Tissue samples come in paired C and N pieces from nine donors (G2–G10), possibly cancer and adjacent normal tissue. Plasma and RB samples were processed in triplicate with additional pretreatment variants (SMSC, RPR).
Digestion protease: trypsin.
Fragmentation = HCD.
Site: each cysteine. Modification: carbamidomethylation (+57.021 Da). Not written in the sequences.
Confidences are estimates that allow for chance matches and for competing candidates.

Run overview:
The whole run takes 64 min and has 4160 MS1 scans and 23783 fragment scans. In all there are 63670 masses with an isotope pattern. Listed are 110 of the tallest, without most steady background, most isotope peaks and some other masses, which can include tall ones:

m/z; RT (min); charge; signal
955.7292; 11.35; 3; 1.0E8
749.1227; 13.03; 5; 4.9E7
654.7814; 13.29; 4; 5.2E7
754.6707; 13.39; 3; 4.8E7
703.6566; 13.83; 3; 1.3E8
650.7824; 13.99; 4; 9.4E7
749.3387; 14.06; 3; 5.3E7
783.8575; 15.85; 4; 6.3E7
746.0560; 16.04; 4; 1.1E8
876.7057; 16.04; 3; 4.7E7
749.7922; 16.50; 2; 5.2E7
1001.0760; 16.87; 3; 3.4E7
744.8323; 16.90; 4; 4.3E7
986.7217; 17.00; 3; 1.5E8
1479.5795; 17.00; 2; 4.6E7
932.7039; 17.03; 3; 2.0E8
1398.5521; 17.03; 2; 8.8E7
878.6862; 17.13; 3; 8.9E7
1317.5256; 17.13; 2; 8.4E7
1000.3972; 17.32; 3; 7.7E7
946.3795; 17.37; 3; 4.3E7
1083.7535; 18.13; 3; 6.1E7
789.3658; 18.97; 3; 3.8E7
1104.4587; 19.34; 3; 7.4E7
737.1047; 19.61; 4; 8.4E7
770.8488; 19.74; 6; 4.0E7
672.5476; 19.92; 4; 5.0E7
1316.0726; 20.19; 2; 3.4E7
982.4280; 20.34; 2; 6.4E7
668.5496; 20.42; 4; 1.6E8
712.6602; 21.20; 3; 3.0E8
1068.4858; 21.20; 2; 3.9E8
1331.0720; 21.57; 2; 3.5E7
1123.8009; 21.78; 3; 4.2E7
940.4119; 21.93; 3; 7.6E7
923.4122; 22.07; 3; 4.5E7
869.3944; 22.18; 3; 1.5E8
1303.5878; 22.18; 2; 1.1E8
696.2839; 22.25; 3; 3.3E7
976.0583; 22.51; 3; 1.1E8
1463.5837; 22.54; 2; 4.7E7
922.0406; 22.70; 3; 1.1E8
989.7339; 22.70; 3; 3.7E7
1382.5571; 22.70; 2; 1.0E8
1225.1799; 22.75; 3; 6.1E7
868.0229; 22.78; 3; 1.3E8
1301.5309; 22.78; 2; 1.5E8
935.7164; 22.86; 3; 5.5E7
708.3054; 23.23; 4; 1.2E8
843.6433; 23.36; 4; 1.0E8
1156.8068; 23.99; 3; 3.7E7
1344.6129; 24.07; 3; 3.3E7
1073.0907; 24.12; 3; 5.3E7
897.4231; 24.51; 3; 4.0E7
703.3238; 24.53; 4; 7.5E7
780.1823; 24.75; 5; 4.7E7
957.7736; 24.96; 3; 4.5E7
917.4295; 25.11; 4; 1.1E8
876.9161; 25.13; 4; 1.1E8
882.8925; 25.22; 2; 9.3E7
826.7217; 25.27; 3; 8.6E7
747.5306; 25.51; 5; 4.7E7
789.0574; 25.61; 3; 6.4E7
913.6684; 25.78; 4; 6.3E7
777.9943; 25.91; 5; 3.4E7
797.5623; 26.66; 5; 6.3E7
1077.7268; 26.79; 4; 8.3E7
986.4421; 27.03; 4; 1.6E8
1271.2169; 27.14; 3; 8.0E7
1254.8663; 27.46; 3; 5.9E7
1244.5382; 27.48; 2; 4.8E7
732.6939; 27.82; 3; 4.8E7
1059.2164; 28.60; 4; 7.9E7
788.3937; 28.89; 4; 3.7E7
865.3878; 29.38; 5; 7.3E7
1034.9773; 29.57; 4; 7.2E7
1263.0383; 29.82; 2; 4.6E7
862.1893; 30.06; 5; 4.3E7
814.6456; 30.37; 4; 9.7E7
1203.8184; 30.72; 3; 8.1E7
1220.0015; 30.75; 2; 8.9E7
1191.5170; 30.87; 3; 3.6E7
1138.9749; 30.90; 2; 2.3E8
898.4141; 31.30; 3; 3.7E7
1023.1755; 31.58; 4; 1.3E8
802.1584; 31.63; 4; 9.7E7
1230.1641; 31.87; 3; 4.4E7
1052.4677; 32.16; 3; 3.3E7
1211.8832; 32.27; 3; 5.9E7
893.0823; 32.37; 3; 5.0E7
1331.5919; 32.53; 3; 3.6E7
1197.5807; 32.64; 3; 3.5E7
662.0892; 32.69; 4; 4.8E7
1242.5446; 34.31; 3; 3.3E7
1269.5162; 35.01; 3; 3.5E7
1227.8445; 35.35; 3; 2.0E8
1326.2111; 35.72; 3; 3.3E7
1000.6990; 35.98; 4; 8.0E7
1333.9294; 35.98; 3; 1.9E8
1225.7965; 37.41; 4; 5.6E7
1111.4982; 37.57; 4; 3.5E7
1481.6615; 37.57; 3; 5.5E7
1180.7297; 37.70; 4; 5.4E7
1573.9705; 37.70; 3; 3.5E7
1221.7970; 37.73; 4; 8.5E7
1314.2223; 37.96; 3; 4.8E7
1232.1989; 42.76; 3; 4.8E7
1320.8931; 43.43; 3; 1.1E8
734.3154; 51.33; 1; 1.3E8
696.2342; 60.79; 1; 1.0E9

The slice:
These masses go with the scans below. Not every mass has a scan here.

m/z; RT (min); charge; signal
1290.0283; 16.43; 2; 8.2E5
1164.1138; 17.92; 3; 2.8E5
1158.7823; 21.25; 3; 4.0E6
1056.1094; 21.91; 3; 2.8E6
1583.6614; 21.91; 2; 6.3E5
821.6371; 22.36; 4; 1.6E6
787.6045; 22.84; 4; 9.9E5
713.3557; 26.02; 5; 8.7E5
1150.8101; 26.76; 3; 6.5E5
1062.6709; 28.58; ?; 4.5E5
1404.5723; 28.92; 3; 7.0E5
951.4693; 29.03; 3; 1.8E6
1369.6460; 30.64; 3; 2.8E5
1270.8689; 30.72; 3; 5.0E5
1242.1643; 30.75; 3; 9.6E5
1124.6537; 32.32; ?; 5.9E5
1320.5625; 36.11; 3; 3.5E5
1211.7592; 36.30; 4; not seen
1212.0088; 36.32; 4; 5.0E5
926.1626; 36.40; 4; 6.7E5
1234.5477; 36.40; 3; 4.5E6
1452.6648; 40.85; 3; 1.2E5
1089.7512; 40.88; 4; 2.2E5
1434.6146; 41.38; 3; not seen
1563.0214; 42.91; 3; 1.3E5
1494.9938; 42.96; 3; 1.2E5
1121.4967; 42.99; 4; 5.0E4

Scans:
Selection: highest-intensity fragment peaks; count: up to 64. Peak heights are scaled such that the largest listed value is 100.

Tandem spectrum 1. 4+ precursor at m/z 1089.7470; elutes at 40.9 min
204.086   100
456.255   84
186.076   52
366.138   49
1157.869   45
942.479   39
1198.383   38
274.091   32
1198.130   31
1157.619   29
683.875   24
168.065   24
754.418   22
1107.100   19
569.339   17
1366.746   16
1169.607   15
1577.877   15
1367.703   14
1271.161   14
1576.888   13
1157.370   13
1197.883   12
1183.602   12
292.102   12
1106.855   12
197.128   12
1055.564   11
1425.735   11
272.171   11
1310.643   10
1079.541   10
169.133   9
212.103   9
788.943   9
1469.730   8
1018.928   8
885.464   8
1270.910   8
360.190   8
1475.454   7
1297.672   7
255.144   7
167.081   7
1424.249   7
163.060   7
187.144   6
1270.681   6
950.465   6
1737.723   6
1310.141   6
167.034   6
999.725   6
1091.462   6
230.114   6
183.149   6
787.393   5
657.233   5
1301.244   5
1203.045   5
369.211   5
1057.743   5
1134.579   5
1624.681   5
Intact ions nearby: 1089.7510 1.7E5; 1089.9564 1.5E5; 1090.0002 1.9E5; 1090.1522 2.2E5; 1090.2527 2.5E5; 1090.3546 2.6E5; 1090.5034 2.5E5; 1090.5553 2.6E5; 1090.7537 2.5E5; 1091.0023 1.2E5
Fragment annotation:
456.255: y4
942.479: y9
754.418: y7
569.339: y5
1169.607: y11
197.128: b2-H2O
1055.564: y10
1425.735: y13
272.171: y2
1310.643: y23^2 iso1
1079.541: y19^2
212.103: int(GGP)
885.464: y8
360.190: int(YPV)
1297.672: y12
255.144: y2-NH3
187.144: a2
950.465: b8
1737.723: b16
1310.141: y23^2
787.393: b7
Best candidate: TLTQNTQYNDAEDEGGPNSYPVYLMEQQNLGMGQIPSPR (90%)

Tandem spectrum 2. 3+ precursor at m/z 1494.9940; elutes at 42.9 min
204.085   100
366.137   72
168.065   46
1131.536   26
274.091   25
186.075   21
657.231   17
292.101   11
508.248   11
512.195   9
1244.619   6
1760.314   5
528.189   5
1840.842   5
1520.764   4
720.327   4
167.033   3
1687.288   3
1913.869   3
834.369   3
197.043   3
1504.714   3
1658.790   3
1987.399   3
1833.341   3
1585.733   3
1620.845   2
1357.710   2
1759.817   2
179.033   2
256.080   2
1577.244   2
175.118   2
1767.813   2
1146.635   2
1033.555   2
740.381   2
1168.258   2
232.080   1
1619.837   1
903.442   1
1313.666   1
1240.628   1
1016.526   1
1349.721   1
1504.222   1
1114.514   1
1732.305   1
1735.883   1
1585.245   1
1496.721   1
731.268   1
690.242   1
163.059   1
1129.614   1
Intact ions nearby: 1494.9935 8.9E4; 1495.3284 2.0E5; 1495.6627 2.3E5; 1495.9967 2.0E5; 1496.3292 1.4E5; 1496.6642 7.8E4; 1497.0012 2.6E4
Fragment annotation:
204.085: HexNAc oxonium
366.137: HexHexNAc oxonium
168.065: HexNAc-2H2O oxonium
1131.536: y10
274.091: NeuAc-H2O oxonium
186.075: HexNAc-H2O oxonium
657.231: HexHexNAcNeuAc oxonium
292.101: NeuAc oxonium
508.248: y4
512.195: HexHexNAcFuc oxonium
1244.619: y11
528.189: Hex2HexNAc oxonium
1520.764: y13
720.327: y6
834.369: y7
1504.714: Y4^2 iso1
1620.845: y14 iso1
1357.710: y12
175.118: y1
1146.635: b10
1033.555: b9
740.381: b7-NH3
1619.837: y14
903.442: b8-NH3
1240.628: Y1^2
1016.526: b9-NH3
1504.222: Y4^2
1114.514: y10-NH3
1585.245: Y5^2
1129.614: b10-NH3
Best candidate: LLNTTDVYLLPSLNPDGFER, glycosylated (about 2206 Da of glycan, composition uncertain) (90%)

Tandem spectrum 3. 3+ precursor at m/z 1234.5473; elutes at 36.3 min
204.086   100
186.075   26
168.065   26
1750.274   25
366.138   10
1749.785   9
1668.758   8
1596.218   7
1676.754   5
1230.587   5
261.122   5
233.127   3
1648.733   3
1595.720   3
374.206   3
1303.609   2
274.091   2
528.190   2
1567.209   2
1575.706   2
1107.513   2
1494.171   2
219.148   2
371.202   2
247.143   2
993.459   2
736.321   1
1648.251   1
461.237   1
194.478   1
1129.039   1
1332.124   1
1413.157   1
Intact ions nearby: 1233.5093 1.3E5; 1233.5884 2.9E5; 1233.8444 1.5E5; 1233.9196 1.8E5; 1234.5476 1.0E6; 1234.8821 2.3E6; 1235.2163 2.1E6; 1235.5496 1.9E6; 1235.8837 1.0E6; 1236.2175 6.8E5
Fragment annotation:
204.086: HexNAc oxonium
186.075: HexNAc-H2O oxonium
168.065: HexNAc-2H2O oxonium
366.138: HexHexNAc oxonium
1230.587: Y1^2
261.122: int(PY)
233.127: int(PY-CO)
374.206: int(PYI)
528.190: Hex2HexNAc oxonium
1494.171: Y4^2
219.148: a2
371.202: y3
247.143: b2
993.459: y9
736.321: y6
461.237: int(PYIS)
1129.039: Y0^2
1332.124: Y2^2
1413.157: Y3^2
Best candidate: VFPYISVMVNN(+1444.53)GSLSYDHSK (90%)

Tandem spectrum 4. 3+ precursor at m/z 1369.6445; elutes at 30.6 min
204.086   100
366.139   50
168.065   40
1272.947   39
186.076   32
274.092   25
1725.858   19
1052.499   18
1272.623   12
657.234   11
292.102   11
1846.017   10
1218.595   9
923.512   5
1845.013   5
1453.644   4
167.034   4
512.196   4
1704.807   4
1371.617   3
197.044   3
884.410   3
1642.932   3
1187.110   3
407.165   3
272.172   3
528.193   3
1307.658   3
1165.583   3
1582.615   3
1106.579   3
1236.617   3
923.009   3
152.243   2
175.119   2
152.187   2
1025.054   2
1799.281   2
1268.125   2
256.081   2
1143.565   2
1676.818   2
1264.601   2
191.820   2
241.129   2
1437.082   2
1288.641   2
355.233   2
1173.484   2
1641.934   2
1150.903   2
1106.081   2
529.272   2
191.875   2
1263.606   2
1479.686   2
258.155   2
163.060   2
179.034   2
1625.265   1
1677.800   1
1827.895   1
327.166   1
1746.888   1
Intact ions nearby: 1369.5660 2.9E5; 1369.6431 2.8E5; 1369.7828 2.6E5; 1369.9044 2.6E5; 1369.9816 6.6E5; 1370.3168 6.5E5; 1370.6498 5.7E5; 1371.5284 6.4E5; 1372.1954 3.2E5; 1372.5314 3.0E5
Fragment annotation: none made
Best candidate: none found

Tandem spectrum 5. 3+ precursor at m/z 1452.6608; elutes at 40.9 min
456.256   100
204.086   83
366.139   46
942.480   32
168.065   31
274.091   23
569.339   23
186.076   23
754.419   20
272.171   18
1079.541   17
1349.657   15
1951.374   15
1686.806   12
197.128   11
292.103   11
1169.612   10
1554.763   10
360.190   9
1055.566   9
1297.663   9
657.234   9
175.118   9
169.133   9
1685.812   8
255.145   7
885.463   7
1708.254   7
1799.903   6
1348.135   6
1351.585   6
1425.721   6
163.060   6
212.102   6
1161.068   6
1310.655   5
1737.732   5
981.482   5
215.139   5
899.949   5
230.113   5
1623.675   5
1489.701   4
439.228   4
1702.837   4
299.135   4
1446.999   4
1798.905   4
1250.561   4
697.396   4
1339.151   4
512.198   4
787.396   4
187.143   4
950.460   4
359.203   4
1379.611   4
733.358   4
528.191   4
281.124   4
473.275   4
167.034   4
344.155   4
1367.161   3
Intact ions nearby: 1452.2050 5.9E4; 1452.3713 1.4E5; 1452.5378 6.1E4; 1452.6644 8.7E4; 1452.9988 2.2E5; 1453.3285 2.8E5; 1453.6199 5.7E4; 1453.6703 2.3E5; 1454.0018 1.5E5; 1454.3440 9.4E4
The same neutral mass as scan 1, in a different charge state and at about the same time. Recurring here: scan 1's y7, y8, y9, y10, y11, y12, y13 and y19^2.
Fragment annotation:
456.256: y4
942.480: y9
569.339: y5
754.419: y7
272.171: y2
1079.541: y19^2
1686.806: y15 iso1
197.128: b2-H2O
1169.612: y11
1554.763: y14
360.190: int(YPV)
1055.566: y10
1297.663: y12
175.118: y1
1685.812: y15
255.145: y2-NH3
885.463: y8
1799.903: y16 iso1
1425.721: y13
212.102: int(PN)
1161.068: y20^2
1737.732: b16
981.482: y17^2
215.139: b2
899.949: y16^2
230.113: int(TQ)
1623.675: b14
439.228: y4-NH3
299.135: int(PNS)
1446.999: prec-NH3^3
1798.905: y16
1250.561: b11
697.396: y6
787.396: b7
187.143: a2
950.460: b8
359.203: y3
1379.611: b12
733.358: int(PVYLME)
281.124: int(PNS-H2O)
473.275: int(PVYL)
344.155: int(TQN)
1367.161: y25^2
Best candidate: TLTQNTQYNDAEDEGGPNSYPVYLMEQQNLGMGQIPSPR (99%)

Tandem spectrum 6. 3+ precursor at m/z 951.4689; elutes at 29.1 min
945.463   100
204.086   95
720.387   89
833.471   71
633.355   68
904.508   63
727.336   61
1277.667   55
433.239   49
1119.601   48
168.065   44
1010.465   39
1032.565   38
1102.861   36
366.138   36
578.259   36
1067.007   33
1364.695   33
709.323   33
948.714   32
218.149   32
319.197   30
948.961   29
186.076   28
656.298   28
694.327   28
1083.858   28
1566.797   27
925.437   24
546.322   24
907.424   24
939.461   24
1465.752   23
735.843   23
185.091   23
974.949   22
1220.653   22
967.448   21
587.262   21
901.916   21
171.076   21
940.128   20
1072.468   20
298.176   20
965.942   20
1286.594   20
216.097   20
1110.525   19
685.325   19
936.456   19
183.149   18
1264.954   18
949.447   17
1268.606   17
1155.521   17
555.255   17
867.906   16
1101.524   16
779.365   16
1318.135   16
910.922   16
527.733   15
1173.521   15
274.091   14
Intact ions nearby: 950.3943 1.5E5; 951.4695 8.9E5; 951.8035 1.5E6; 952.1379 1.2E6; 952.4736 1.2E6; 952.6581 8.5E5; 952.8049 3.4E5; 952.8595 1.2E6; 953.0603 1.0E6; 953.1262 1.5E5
Fragment annotation:
945.463: prec-H2O^3
720.387: y7
833.471: y8
633.355: y6
904.508: y9
727.336: b8
1277.667: y13
433.239: y4
1119.601: y11
1010.465: b21^2
1032.565: y10
578.259: b12-H2O^2
1067.007: b22^2
1364.695: y14
709.323: b8-H2O
218.149: y2
319.197: y3
656.298: b7
694.327: b14^2
1566.797: y16
925.437: b10
546.322: y5
907.424: b10-H2O
1465.752: y15
735.843: b15-H2O^2
974.949: b20^2
1220.653: y12
587.262: b12^2
901.916: b19-H2O^2
1072.468: b11
965.942: b20-H2O^2
1286.594: b13
216.097: int(SQ)
1110.525: b23^2
685.325: b14-H2O^2
555.255: b6
1101.524: b23-H2O^2
779.365: b16-H2O^2
1318.135: b27^2
910.922: b19^2
527.733: b11-H2O^2
1173.521: b12
Best candidate: ATGSTHTAPTM(+15.99)TLTTSGTSQALSSLNTAK (99%)

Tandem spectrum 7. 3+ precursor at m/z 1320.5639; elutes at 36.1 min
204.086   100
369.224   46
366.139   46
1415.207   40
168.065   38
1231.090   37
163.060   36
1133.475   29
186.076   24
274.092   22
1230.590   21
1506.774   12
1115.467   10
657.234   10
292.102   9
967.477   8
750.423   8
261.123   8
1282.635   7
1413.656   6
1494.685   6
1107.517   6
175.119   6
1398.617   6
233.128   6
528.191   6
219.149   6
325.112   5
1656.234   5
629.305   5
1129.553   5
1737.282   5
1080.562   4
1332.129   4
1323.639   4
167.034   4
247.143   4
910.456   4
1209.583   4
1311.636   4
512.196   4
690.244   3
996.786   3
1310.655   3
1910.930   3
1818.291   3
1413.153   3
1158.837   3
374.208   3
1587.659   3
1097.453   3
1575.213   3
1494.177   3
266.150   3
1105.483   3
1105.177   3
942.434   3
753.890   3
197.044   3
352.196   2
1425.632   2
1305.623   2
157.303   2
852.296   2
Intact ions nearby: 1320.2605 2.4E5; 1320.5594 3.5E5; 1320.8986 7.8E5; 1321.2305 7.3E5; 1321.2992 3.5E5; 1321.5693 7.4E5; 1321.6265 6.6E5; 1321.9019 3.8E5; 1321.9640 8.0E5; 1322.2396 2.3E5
Fragment annotation: none made
Best candidate: no confident match

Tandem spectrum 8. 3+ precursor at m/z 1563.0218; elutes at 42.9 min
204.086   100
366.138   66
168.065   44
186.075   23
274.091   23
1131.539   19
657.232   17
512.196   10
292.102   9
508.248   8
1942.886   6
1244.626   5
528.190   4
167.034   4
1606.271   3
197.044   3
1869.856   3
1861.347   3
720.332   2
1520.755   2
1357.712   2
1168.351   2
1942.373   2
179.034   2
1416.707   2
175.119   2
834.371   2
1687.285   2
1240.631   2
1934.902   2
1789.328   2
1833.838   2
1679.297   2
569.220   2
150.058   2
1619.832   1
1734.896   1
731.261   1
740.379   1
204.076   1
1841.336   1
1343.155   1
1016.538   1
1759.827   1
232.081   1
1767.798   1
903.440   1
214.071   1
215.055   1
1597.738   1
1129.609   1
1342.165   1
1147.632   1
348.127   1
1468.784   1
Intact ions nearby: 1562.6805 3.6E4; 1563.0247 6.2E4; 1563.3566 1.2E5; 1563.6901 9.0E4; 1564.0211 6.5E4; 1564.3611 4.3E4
Fragment annotation:
204.086: HexNAc oxonium
366.138: HexHexNAc oxonium
168.065: HexNAc-2H2O oxonium
186.075: HexNAc-H2O oxonium
274.091: NeuAc-H2O oxonium
1131.539: y10
657.232: HexHexNAcNeuAc oxonium
512.196: HexHexNAcFuc oxonium
292.102: NeuAc oxonium
508.248: y4
1244.626: y11
528.190: Hex2HexNAc oxonium
720.332: y6
1520.755: y13
1357.712: y12
175.119: y1
834.371: y7
1240.631: Y1^2
1619.832: y14
1734.896: y15
740.379: b7-NH3
1016.538: b9-NH3
903.440: b8-NH3
1129.609: b10-NH3
1342.165: Y2^2
Best candidate: LLNTTDVYLLPSLNPDGFER, glycosylated (about 2409 Da of glycan, composition uncertain), taking the precursor as the M+1 isotope peak (90%)

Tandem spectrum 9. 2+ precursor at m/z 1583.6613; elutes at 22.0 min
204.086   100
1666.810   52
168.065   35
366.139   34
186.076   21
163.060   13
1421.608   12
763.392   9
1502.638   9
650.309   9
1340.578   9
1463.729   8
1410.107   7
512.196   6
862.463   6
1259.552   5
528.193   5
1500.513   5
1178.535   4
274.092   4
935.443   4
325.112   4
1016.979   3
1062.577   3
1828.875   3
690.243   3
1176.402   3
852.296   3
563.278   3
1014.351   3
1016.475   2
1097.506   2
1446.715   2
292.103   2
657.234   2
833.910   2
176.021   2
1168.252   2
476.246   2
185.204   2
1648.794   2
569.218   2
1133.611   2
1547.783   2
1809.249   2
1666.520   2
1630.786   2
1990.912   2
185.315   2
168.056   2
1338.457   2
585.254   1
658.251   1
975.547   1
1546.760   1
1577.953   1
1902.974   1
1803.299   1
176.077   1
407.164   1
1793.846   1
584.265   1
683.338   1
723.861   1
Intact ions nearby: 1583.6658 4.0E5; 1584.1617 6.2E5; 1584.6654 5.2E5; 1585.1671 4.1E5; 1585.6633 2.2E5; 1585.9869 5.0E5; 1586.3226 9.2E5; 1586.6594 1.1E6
Fragment annotation:
204.086: HexNAc oxonium
1666.810: Y1
168.065: HexNAc-2H2O oxonium
366.139: HexHexNAc oxonium
186.076: HexNAc-H2O oxonium
763.392: y7
650.309: y6
1463.729: Y0
862.463: y8
528.193: Hex2HexNAc oxonium
1178.535: Y5^2
935.443: Y2^2
1016.979: Y3^2 iso1
1062.577: y10
563.278: y5
1016.475: Y3^2
1097.506: Y4^2
833.910: Y1^2
476.246: y4
1133.611: y11
585.254: b6-NH3
975.547: y9
584.265: b6-H2O
683.338: b7-H2O
Best candidate: SENASLVLSSSNQK carrying about 1703 Da of N-glycan of unsettled composition (90%)

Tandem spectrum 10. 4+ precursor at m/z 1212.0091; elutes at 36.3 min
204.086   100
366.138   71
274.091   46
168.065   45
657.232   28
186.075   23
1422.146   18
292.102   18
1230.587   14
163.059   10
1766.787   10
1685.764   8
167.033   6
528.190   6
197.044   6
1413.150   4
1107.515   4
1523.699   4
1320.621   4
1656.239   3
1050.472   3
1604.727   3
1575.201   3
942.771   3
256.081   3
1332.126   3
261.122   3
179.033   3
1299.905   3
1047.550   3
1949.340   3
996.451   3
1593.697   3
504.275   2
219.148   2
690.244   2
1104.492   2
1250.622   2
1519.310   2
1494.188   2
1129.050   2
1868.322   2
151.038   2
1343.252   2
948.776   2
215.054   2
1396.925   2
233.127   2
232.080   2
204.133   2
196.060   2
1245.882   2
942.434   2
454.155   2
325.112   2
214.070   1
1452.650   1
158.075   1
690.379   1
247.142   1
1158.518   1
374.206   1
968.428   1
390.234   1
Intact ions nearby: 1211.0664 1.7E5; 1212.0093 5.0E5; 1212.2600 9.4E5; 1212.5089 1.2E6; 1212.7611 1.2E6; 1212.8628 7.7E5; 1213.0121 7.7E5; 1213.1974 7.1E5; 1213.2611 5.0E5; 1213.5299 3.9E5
Fragment annotation: none made
Best candidate: no peptide assigned

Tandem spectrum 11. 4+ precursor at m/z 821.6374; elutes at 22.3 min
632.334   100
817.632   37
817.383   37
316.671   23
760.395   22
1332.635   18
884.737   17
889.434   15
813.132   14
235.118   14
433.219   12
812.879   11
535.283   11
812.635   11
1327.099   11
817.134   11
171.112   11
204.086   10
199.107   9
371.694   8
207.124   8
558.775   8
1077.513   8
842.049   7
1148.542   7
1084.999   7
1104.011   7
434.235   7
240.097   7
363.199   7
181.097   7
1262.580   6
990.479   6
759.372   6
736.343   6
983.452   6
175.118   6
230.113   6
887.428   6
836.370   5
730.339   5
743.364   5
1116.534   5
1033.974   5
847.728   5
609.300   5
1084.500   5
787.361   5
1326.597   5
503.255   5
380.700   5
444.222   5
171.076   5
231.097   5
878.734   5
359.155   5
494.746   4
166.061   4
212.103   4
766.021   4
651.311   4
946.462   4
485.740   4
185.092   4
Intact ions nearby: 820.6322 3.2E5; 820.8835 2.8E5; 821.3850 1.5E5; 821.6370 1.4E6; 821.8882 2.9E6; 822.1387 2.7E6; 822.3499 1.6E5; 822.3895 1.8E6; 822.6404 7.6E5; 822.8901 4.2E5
Fragment annotation:
632.334: y6
817.632: prec-NH3^4 iso1
817.383: prec-NH3^4
316.671: y6^2
760.395: y7
1332.635: y13
884.737: b25^3
889.434: y8
235.118: int(PH)
433.219: b4
535.283: y5
1327.099: y25^2
817.134: prec-H2O^4
171.112: a2
199.107: b2
371.694: y7-H2O^2
207.124: int(PH-CO)
558.775: b11^2
1077.513: y10
842.049: b24^3
1148.542: y11
1084.999: y20^2 iso1
1104.011: b21^2
434.235: y4
363.199: y3
181.097: b2-H2O
1262.580: b24^2
990.479: y9
759.372: b8
736.343: b21^3
983.452: y18^2
175.118: y1
230.113: int(QT)
887.428: b9
743.364: y7-NH3
1116.534: b11
1033.974: y19^2
609.300: b12^2
1084.500: y20^2
1326.597: b25^2
380.700: y7^2
444.222: b9^2
231.097: int(TE)
359.155: int(TEQ)
494.746: b10^2
212.103: int(QT-H2O)
766.021: y21^3
485.740: b10-H2O^2
185.092: int(PS)
Best candidate: PTPHPTGAQTQTTFTTHM(+15.99)PSASTEQPTATSR (95%)

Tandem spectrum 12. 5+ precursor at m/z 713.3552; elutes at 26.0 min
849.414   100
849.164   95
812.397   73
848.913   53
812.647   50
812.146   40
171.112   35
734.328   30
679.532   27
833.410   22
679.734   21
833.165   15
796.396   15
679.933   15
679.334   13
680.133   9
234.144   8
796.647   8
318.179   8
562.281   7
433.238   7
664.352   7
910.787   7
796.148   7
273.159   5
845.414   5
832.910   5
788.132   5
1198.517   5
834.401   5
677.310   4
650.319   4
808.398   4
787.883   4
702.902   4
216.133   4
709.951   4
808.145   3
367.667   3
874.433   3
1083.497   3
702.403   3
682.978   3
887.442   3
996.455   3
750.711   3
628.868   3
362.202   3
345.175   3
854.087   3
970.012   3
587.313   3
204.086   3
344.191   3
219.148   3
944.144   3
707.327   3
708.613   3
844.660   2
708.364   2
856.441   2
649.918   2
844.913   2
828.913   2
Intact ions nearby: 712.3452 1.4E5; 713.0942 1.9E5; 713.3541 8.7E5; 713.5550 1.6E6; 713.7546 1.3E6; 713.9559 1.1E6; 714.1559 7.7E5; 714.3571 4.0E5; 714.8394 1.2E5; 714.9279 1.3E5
Fragment annotation:
171.112: b2
734.328: y7
679.532: y31^5 iso1
679.734: y31^5 iso2
679.933: y31^5 iso3
679.334: y31^5
234.144: y2
318.179: b3
562.281: y5
433.238: y4
910.787: b25^3
1198.517: y11
677.310: y6
216.133: y2-H2O
709.951: prec-NH3^5
367.667: y7^2
1083.497: y10
996.455: y9
362.202: y3
345.175: y3-NH3
344.191: y3-H2O
856.441: b24^3
649.918: y30^5
Best candidate: AVFPSIVGRPRHQGVM(+15.99)VGM(+15.99)GQKDSYVGDEAQSK (90%)

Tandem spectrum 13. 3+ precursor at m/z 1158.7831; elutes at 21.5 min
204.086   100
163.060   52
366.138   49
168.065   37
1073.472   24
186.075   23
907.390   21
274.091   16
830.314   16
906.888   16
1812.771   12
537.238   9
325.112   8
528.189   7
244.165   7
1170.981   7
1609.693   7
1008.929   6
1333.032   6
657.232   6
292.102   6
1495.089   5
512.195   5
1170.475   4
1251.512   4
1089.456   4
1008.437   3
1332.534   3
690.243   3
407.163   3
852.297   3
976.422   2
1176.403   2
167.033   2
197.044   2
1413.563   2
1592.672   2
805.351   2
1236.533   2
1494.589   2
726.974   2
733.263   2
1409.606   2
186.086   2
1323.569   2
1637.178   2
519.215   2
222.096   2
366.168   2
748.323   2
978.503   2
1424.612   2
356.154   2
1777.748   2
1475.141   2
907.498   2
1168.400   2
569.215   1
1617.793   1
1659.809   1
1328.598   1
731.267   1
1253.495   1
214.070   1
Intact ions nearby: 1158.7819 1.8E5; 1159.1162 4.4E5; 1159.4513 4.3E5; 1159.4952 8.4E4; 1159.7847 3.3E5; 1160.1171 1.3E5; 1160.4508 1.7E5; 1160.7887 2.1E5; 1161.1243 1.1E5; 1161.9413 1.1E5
Fragment annotation:
204.086: HexNAc oxonium
366.138: HexHexNAc oxonium
168.065: HexNAc-2H2O oxonium
1073.472: y9
186.075: HexNAc-H2O oxonium
907.390: Y1^2 iso1
906.888: Y1^2
1812.771: Y1
528.189: Hex2HexNAc oxonium
244.165: y2
1170.981: Y4^2 iso1
1609.693: Y0
1170.475: Y4^2
1251.512: b11
1089.456: Y3^2
1008.437: Y2^2
976.422: y8
805.351: Y0^2
1236.533: y10
733.263: int(PMCTQD)
186.086: b2
1323.569: y11
519.215: b5-H2O
748.323: y6
1424.612: y12
356.154: b4-H2O
Best candidate: NATSYPPMCTQDPK, glycosylated (about 1865 Da of glycan, composition uncertain) (90%)

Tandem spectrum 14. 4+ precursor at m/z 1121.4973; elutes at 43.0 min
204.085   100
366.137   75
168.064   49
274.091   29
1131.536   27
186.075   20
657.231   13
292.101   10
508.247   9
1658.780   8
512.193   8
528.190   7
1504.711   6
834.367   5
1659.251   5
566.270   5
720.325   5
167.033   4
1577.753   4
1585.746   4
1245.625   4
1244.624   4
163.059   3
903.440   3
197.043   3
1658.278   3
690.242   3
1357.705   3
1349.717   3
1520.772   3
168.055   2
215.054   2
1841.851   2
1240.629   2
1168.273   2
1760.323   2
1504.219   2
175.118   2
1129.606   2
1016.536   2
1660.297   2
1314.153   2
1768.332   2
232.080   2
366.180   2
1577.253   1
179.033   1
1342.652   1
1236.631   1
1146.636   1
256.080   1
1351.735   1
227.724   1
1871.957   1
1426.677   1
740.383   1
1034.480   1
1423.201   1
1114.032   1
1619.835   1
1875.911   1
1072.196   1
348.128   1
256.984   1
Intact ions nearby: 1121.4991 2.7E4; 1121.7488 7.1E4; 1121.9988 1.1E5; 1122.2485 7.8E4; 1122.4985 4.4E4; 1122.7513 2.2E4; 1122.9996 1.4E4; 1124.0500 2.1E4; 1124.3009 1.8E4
Fragment annotation:
204.085: HexNAc oxonium
366.137: HexHexNAc oxonium
168.064: HexNAc-2H2O oxonium
274.091: NeuAc-H2O oxonium
1131.536: y10
186.075: HexNAc-H2O oxonium
657.231: HexHexNAcNeuAc oxonium
292.101: NeuAc oxonium
508.247: y4
512.193: HexHexNAcFuc oxonium
528.190: Hex2HexNAc oxonium
1504.711: Y4^2 iso1
834.367: y7
566.270: y10^2
720.325: y6
1245.625: y11 iso1
1244.624: y11
903.440: b8-NH3
1357.705: y12
1520.772: y13
1240.629: Y1^2
1504.219: Y4^2
175.118: y1
1129.606: b10-NH3
1016.536: b9-NH3
1146.636: b10
740.383: b7-NH3
1034.480: y9
1423.201: Y3^2
1619.835: y14
Best candidate: LLNTTDVYLLPSLNPDGFER carrying about 2206 Da of N-glycan of unsettled composition (90%)

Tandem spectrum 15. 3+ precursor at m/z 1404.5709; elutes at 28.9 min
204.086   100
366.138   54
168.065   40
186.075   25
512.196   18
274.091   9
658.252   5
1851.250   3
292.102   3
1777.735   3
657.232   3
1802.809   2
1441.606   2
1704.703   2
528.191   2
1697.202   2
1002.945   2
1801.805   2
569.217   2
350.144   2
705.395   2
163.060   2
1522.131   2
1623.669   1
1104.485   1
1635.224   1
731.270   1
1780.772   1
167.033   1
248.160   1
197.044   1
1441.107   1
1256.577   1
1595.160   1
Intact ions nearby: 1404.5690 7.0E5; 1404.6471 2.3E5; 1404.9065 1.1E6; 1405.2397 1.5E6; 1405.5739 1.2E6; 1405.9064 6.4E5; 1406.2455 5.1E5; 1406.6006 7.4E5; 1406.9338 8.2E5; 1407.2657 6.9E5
Fragment annotation:
204.086: HexNAc oxonium
366.138: HexHexNAc oxonium
168.065: HexNAc-2H2O oxonium
186.075: HexNAc-H2O oxonium
512.196: HexHexNAcFuc oxonium
274.091: NeuAc-H2O oxonium
292.102: NeuAc oxonium
657.232: HexHexNAcNeuAc oxonium
1802.809: Y0 iso1
528.191: Hex2HexNAc oxonium
1002.945: Y1^2
1801.805: Y0
705.395: y6
1104.485: Y2^2
248.160: y2
1256.577: y11
Best candidate: TAVNCSSDFDACLITK plus an N-glycan near 2409 Da; its composition is open, taking the precursor as the M+1 isotope peak (90%)

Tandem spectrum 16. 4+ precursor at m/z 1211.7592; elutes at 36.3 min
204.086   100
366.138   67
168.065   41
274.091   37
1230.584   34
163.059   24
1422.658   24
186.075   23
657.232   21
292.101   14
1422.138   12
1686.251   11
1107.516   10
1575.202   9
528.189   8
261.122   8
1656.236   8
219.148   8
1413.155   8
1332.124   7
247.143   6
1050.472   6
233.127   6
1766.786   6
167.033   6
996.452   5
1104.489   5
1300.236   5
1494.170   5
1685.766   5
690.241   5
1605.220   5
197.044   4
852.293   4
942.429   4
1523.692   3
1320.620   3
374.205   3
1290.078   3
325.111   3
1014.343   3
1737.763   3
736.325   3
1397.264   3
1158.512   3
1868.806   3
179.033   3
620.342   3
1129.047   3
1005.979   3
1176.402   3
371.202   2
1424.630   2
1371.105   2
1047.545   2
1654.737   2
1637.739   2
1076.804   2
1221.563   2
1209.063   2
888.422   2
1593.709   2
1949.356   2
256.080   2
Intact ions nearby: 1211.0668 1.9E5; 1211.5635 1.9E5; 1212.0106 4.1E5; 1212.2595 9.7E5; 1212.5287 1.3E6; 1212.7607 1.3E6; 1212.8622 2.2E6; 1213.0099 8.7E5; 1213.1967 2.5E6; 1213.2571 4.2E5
Fragment annotation:
204.086: HexNAc oxonium
366.138: HexHexNAc oxonium
168.065: HexNAc-2H2O oxonium
274.091: NeuAc-H2O oxonium
1230.584: Y1^2
186.075: HexNAc-H2O oxonium
657.232: HexHexNAcNeuAc oxonium
292.101: NeuAc oxonium
1107.516: y10
1575.202: Y5^2
528.189: Hex2HexNAc oxonium
261.122: int(PY)
219.148: a2
1413.155: Y3^2
1332.124: Y2^2
247.143: b2
1050.472: Y5^3
233.127: int(PY-CO)
996.452: Y4^3
1494.170: Y4^2
942.429: Y3^3
1320.620: y12
374.205: int(PYI)
736.325: y6
620.342: b5
1129.047: Y0^2
1005.979: y18^2
371.202: y3
1637.739: y15
888.422: Y2^3
Best candidate: VFPYISVMVNNGSLSYDHSK plus an N-glycan near 2587 Da; its composition is open (90%)

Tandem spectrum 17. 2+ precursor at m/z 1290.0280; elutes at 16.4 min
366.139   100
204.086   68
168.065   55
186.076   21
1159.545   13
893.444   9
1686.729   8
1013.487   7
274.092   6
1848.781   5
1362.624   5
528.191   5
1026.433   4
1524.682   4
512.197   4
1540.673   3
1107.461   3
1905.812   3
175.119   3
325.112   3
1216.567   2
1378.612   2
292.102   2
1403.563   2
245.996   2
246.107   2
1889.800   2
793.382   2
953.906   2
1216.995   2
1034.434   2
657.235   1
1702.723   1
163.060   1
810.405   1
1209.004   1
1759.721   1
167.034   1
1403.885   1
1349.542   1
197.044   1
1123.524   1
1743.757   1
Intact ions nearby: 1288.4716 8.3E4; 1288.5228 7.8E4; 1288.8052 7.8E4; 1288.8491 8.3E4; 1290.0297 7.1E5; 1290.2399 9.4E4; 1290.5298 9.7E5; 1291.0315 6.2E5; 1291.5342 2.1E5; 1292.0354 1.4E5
Fragment annotation: none made
Best candidate: not identified

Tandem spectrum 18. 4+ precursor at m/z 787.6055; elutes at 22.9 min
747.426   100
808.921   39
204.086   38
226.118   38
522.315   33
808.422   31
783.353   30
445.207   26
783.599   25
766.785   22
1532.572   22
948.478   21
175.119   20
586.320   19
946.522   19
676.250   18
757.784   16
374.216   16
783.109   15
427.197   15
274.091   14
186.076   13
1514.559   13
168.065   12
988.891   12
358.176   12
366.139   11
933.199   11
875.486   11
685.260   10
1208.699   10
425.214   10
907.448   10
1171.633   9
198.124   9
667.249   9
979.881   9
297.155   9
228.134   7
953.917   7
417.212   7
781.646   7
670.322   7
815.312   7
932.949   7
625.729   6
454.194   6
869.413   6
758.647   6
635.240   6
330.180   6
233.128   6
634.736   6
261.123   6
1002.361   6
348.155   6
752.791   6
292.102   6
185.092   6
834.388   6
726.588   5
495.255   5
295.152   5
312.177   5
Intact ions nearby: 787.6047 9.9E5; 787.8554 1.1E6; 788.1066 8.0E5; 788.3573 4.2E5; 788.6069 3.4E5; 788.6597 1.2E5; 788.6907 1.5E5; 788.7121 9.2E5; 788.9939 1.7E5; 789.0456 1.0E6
Fragment annotation:
747.426: y6
808.921: y14^2 iso1
226.118: int(PQ)
522.315: y4
808.422: y14^2
783.353: prec-NH3^4
445.207: int(PPYS)
783.599: prec-NH3^4 iso1
766.785: b13^2
1532.572: b13
175.119: y1
586.320: y10^2
946.522: y8
676.250: b12-H2O^2
757.784: b13-H2O^2
374.216: y6^2
783.109: prec-H2O^4
1514.559: b13-H2O
988.891: b17^2
358.176: int(YPP)
875.486: y7
685.260: b12^2
425.214: int(PQAQ)
1171.633: y10
198.124: int(PQ-CO)
979.881: b17-H2O^2
297.155: int(PQA)
670.322: int(PPYSPQ)
815.312: b14^2
625.729: b11-H2O^2
635.240: b11^2 iso1
233.128: int(YP-CO)
634.736: b11^2
261.123: int(YP)
348.155: int(PYS)
185.092: int(SP)
726.588: y25^4
295.152: y2-NH3
312.177: y2
Best candidate: EDSSGM(+15.99)HHENQTYPPYSPQAQPQPIHR (90%)

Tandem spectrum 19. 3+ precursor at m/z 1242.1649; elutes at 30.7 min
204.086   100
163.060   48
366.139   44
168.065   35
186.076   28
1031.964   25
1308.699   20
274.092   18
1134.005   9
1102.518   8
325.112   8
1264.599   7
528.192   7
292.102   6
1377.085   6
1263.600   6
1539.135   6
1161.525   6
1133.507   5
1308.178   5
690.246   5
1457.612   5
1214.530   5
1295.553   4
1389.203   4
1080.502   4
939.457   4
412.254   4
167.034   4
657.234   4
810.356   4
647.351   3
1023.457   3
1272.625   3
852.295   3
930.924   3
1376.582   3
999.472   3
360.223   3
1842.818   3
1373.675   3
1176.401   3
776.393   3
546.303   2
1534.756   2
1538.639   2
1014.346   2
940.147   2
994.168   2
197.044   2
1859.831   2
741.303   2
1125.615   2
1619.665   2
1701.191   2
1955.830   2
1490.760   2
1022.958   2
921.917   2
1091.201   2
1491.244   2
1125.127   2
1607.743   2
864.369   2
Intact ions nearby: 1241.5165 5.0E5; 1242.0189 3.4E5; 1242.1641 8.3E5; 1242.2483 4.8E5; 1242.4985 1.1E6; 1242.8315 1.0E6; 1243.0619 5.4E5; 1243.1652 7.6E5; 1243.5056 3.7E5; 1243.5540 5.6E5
Fragment annotation:
204.086: HexNAc oxonium
366.139: HexHexNAc oxonium
168.065: HexNAc-2H2O oxonium
186.076: HexNAc-H2O oxonium
1031.964: Y1^2
1134.005: Y2^2 iso1
1102.518: y8
528.192: Hex2HexNAc oxonium
1377.085: Y5^2 iso1
1133.507: Y2^2
1214.530: Y3^2
1295.553: Y4^2
939.457: y7
647.351: y5
1272.625: y10
1376.582: Y5^2
360.223: y3
1373.675: y11
776.393: y6
546.303: y4
1859.831: Y0
741.303: b7-NH3
Best candidate: QDNETGIYYETWNVK plus an N-glycan near 1865 Da; its composition is open (90%)

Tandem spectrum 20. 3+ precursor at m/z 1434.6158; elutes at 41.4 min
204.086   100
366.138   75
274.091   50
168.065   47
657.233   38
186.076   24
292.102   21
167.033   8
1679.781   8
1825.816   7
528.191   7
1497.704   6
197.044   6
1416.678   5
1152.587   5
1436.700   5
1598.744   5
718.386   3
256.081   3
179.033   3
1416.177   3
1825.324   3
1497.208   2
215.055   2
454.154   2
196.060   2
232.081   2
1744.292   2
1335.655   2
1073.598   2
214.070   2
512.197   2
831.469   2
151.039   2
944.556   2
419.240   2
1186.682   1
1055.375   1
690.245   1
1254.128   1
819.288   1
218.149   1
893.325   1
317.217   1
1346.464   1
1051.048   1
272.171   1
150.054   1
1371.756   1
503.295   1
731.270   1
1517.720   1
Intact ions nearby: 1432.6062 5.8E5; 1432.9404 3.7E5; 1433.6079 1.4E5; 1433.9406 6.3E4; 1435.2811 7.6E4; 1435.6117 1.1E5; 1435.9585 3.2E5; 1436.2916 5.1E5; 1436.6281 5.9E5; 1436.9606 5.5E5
Fragment annotation: none made
Best candidate: not identified

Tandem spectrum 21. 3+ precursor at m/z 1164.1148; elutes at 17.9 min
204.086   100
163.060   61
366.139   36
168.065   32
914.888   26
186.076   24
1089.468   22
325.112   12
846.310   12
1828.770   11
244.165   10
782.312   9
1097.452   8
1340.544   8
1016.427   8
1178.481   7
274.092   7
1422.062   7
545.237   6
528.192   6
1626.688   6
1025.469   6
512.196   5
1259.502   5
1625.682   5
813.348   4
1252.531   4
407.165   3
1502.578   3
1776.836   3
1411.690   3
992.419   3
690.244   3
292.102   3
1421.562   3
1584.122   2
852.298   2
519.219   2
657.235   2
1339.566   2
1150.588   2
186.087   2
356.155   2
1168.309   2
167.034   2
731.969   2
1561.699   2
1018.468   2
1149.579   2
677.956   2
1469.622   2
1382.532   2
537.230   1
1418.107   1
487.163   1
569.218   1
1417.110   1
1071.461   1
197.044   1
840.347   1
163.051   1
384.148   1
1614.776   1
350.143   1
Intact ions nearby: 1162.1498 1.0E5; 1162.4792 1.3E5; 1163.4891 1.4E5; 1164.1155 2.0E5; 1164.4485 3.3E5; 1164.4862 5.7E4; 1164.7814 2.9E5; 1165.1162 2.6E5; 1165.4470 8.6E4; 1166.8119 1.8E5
Fragment annotation:
204.086: HexNAc oxonium
366.139: HexHexNAc oxonium
168.065: HexNAc-2H2O oxonium
914.888: Y1^2
186.076: HexNAc-H2O oxonium
1089.468: y9
1828.770: Y1
244.165: y2
1097.452: Y3^2
1016.427: Y2^2
1178.481: Y4^2
545.237: y9^2
528.192: Hex2HexNAc oxonium
1626.688: Y0 iso1
1025.469: y9-CH4SO
1259.502: Y5^2
1625.682: Y0
813.348: Y0^2
1252.531: y10
992.419: y8
519.219: b5-H2O
1339.566: y11
186.087: b2
356.155: b4-H2O
731.969: Y3^3
677.956: Y2^3
1382.532: b12
537.230: b5
1071.461: y9-H2O
Best candidate: NATSYPPM(+15.99)CTQDPK plus an N-glycan near 1865 Da; its composition is open (90%)

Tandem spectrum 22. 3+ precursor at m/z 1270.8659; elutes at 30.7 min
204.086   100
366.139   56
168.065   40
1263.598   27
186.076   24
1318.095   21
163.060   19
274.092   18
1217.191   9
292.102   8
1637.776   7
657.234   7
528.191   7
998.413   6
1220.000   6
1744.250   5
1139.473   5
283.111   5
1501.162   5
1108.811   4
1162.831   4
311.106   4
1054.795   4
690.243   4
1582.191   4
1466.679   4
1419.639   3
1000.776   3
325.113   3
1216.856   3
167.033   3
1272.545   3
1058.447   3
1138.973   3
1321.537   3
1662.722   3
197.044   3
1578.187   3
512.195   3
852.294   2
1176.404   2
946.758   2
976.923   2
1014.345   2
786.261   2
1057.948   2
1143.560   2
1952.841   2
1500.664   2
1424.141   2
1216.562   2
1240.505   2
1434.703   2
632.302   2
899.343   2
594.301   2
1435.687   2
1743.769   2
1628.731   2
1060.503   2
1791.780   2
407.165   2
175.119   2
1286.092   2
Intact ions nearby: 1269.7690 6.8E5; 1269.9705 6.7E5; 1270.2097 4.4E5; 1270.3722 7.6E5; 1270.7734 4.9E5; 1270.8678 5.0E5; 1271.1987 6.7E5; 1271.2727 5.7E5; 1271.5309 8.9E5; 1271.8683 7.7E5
Fragment annotation:
204.086: HexNAc oxonium
366.139: HexHexNAc oxonium
168.065: HexNAc-2H2O oxonium
186.076: HexNAc-H2O oxonium
1318.095: Y1^2
528.191: Hex2HexNAc oxonium
998.413: b9
283.111: a2
1501.162: Y3^2 iso1
1108.811: Y5^3
311.106: b2
1054.795: Y4^3
1419.639: Y2^2
1000.776: Y3^3
1662.722: Y5^2
946.758: Y2^3
786.261: b7
1500.664: Y3^2
1216.562: Y0^2
1434.703: y12
899.343: b8
594.301: y4
Best candidate: M(+15.99)YSEGSDIVPQSNETALHYFK with an N-glycan of about 1378 Da, composition not settled (90%)

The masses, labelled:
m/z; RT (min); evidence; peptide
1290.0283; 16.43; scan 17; unassigned
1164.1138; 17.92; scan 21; NATSYPPM(+15.99)CTQDPK plus an N-glycan near 1865 Da; its composition is open
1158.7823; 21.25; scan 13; NATSYPPMCTQDPK carrying about 1865 Da of N-glycan of unsettled composition
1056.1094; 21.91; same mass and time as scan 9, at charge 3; SENASLVLSSSNQK with an N-glycan of about 1703 Da, composition not settled
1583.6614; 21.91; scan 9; SENASLVLSSSNQK plus an N-glycan near 1703 Da; its composition is open
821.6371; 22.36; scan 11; PTPHPTGAQTQTTFTTHM(+15.99)PSASTEQPTATSR
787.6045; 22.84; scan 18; EDSSGM(+15.99)HHENQTYPPYSPQAQPQPIHR
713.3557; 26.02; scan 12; AVFPSIVGRPRHQGVM(+15.99)VGM(+15.99)GQKDSYVGDEAQSK
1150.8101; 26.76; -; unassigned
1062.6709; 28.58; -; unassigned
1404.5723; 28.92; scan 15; TAVNCSSDFDACLITK carrying about 2409 Da of N-glycan of unsettled composition, taking the precursor as the M+1 isotope peak
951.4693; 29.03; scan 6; ATGSTHTAPTM(+15.99)TLTTSGTSQALSSLNTAK
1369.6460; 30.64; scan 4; unassigned
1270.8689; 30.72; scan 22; M(+15.99)YSEGSDIVPQSNETALHYFK carrying about 1378 Da of N-glycan of unsettled composition
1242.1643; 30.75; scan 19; QDNETGIYYETWNVK plus an N-glycan near 1865 Da; its composition is open
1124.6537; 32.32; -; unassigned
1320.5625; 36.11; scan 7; unassigned
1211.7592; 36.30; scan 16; VFPYISVMVNNGSLSYDHSK, glycosylated (about 2587 Da of glycan, composition uncertain)
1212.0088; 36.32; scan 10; unassigned
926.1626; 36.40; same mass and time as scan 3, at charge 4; VFPYISVMVNN(+1444.53)GSLSYDHSK
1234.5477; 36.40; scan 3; VFPYISVMVNN(+1444.53)GSLSYDHSK
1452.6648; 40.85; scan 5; TLTQNTQYNDAEDEGGPNSYPVYLMEQQNLGMGQIPSPR
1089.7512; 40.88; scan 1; TLTQNTQYNDAEDEGGPNSYPVYLMEQQNLGMGQIPSPR
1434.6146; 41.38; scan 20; unassigned
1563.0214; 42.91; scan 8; LLNTTDVYLLPSLNPDGFER plus an N-glycan near 2409 Da; its composition is open, taking the precursor as the M+1 isotope peak
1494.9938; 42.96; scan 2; LLNTTDVYLLPSLNPDGFER with an N-glycan of about 2206 Da, composition not settled
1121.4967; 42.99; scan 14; LLNTTDVYLLPSLNPDGFER plus an N-glycan near 2206 Da; its composition is open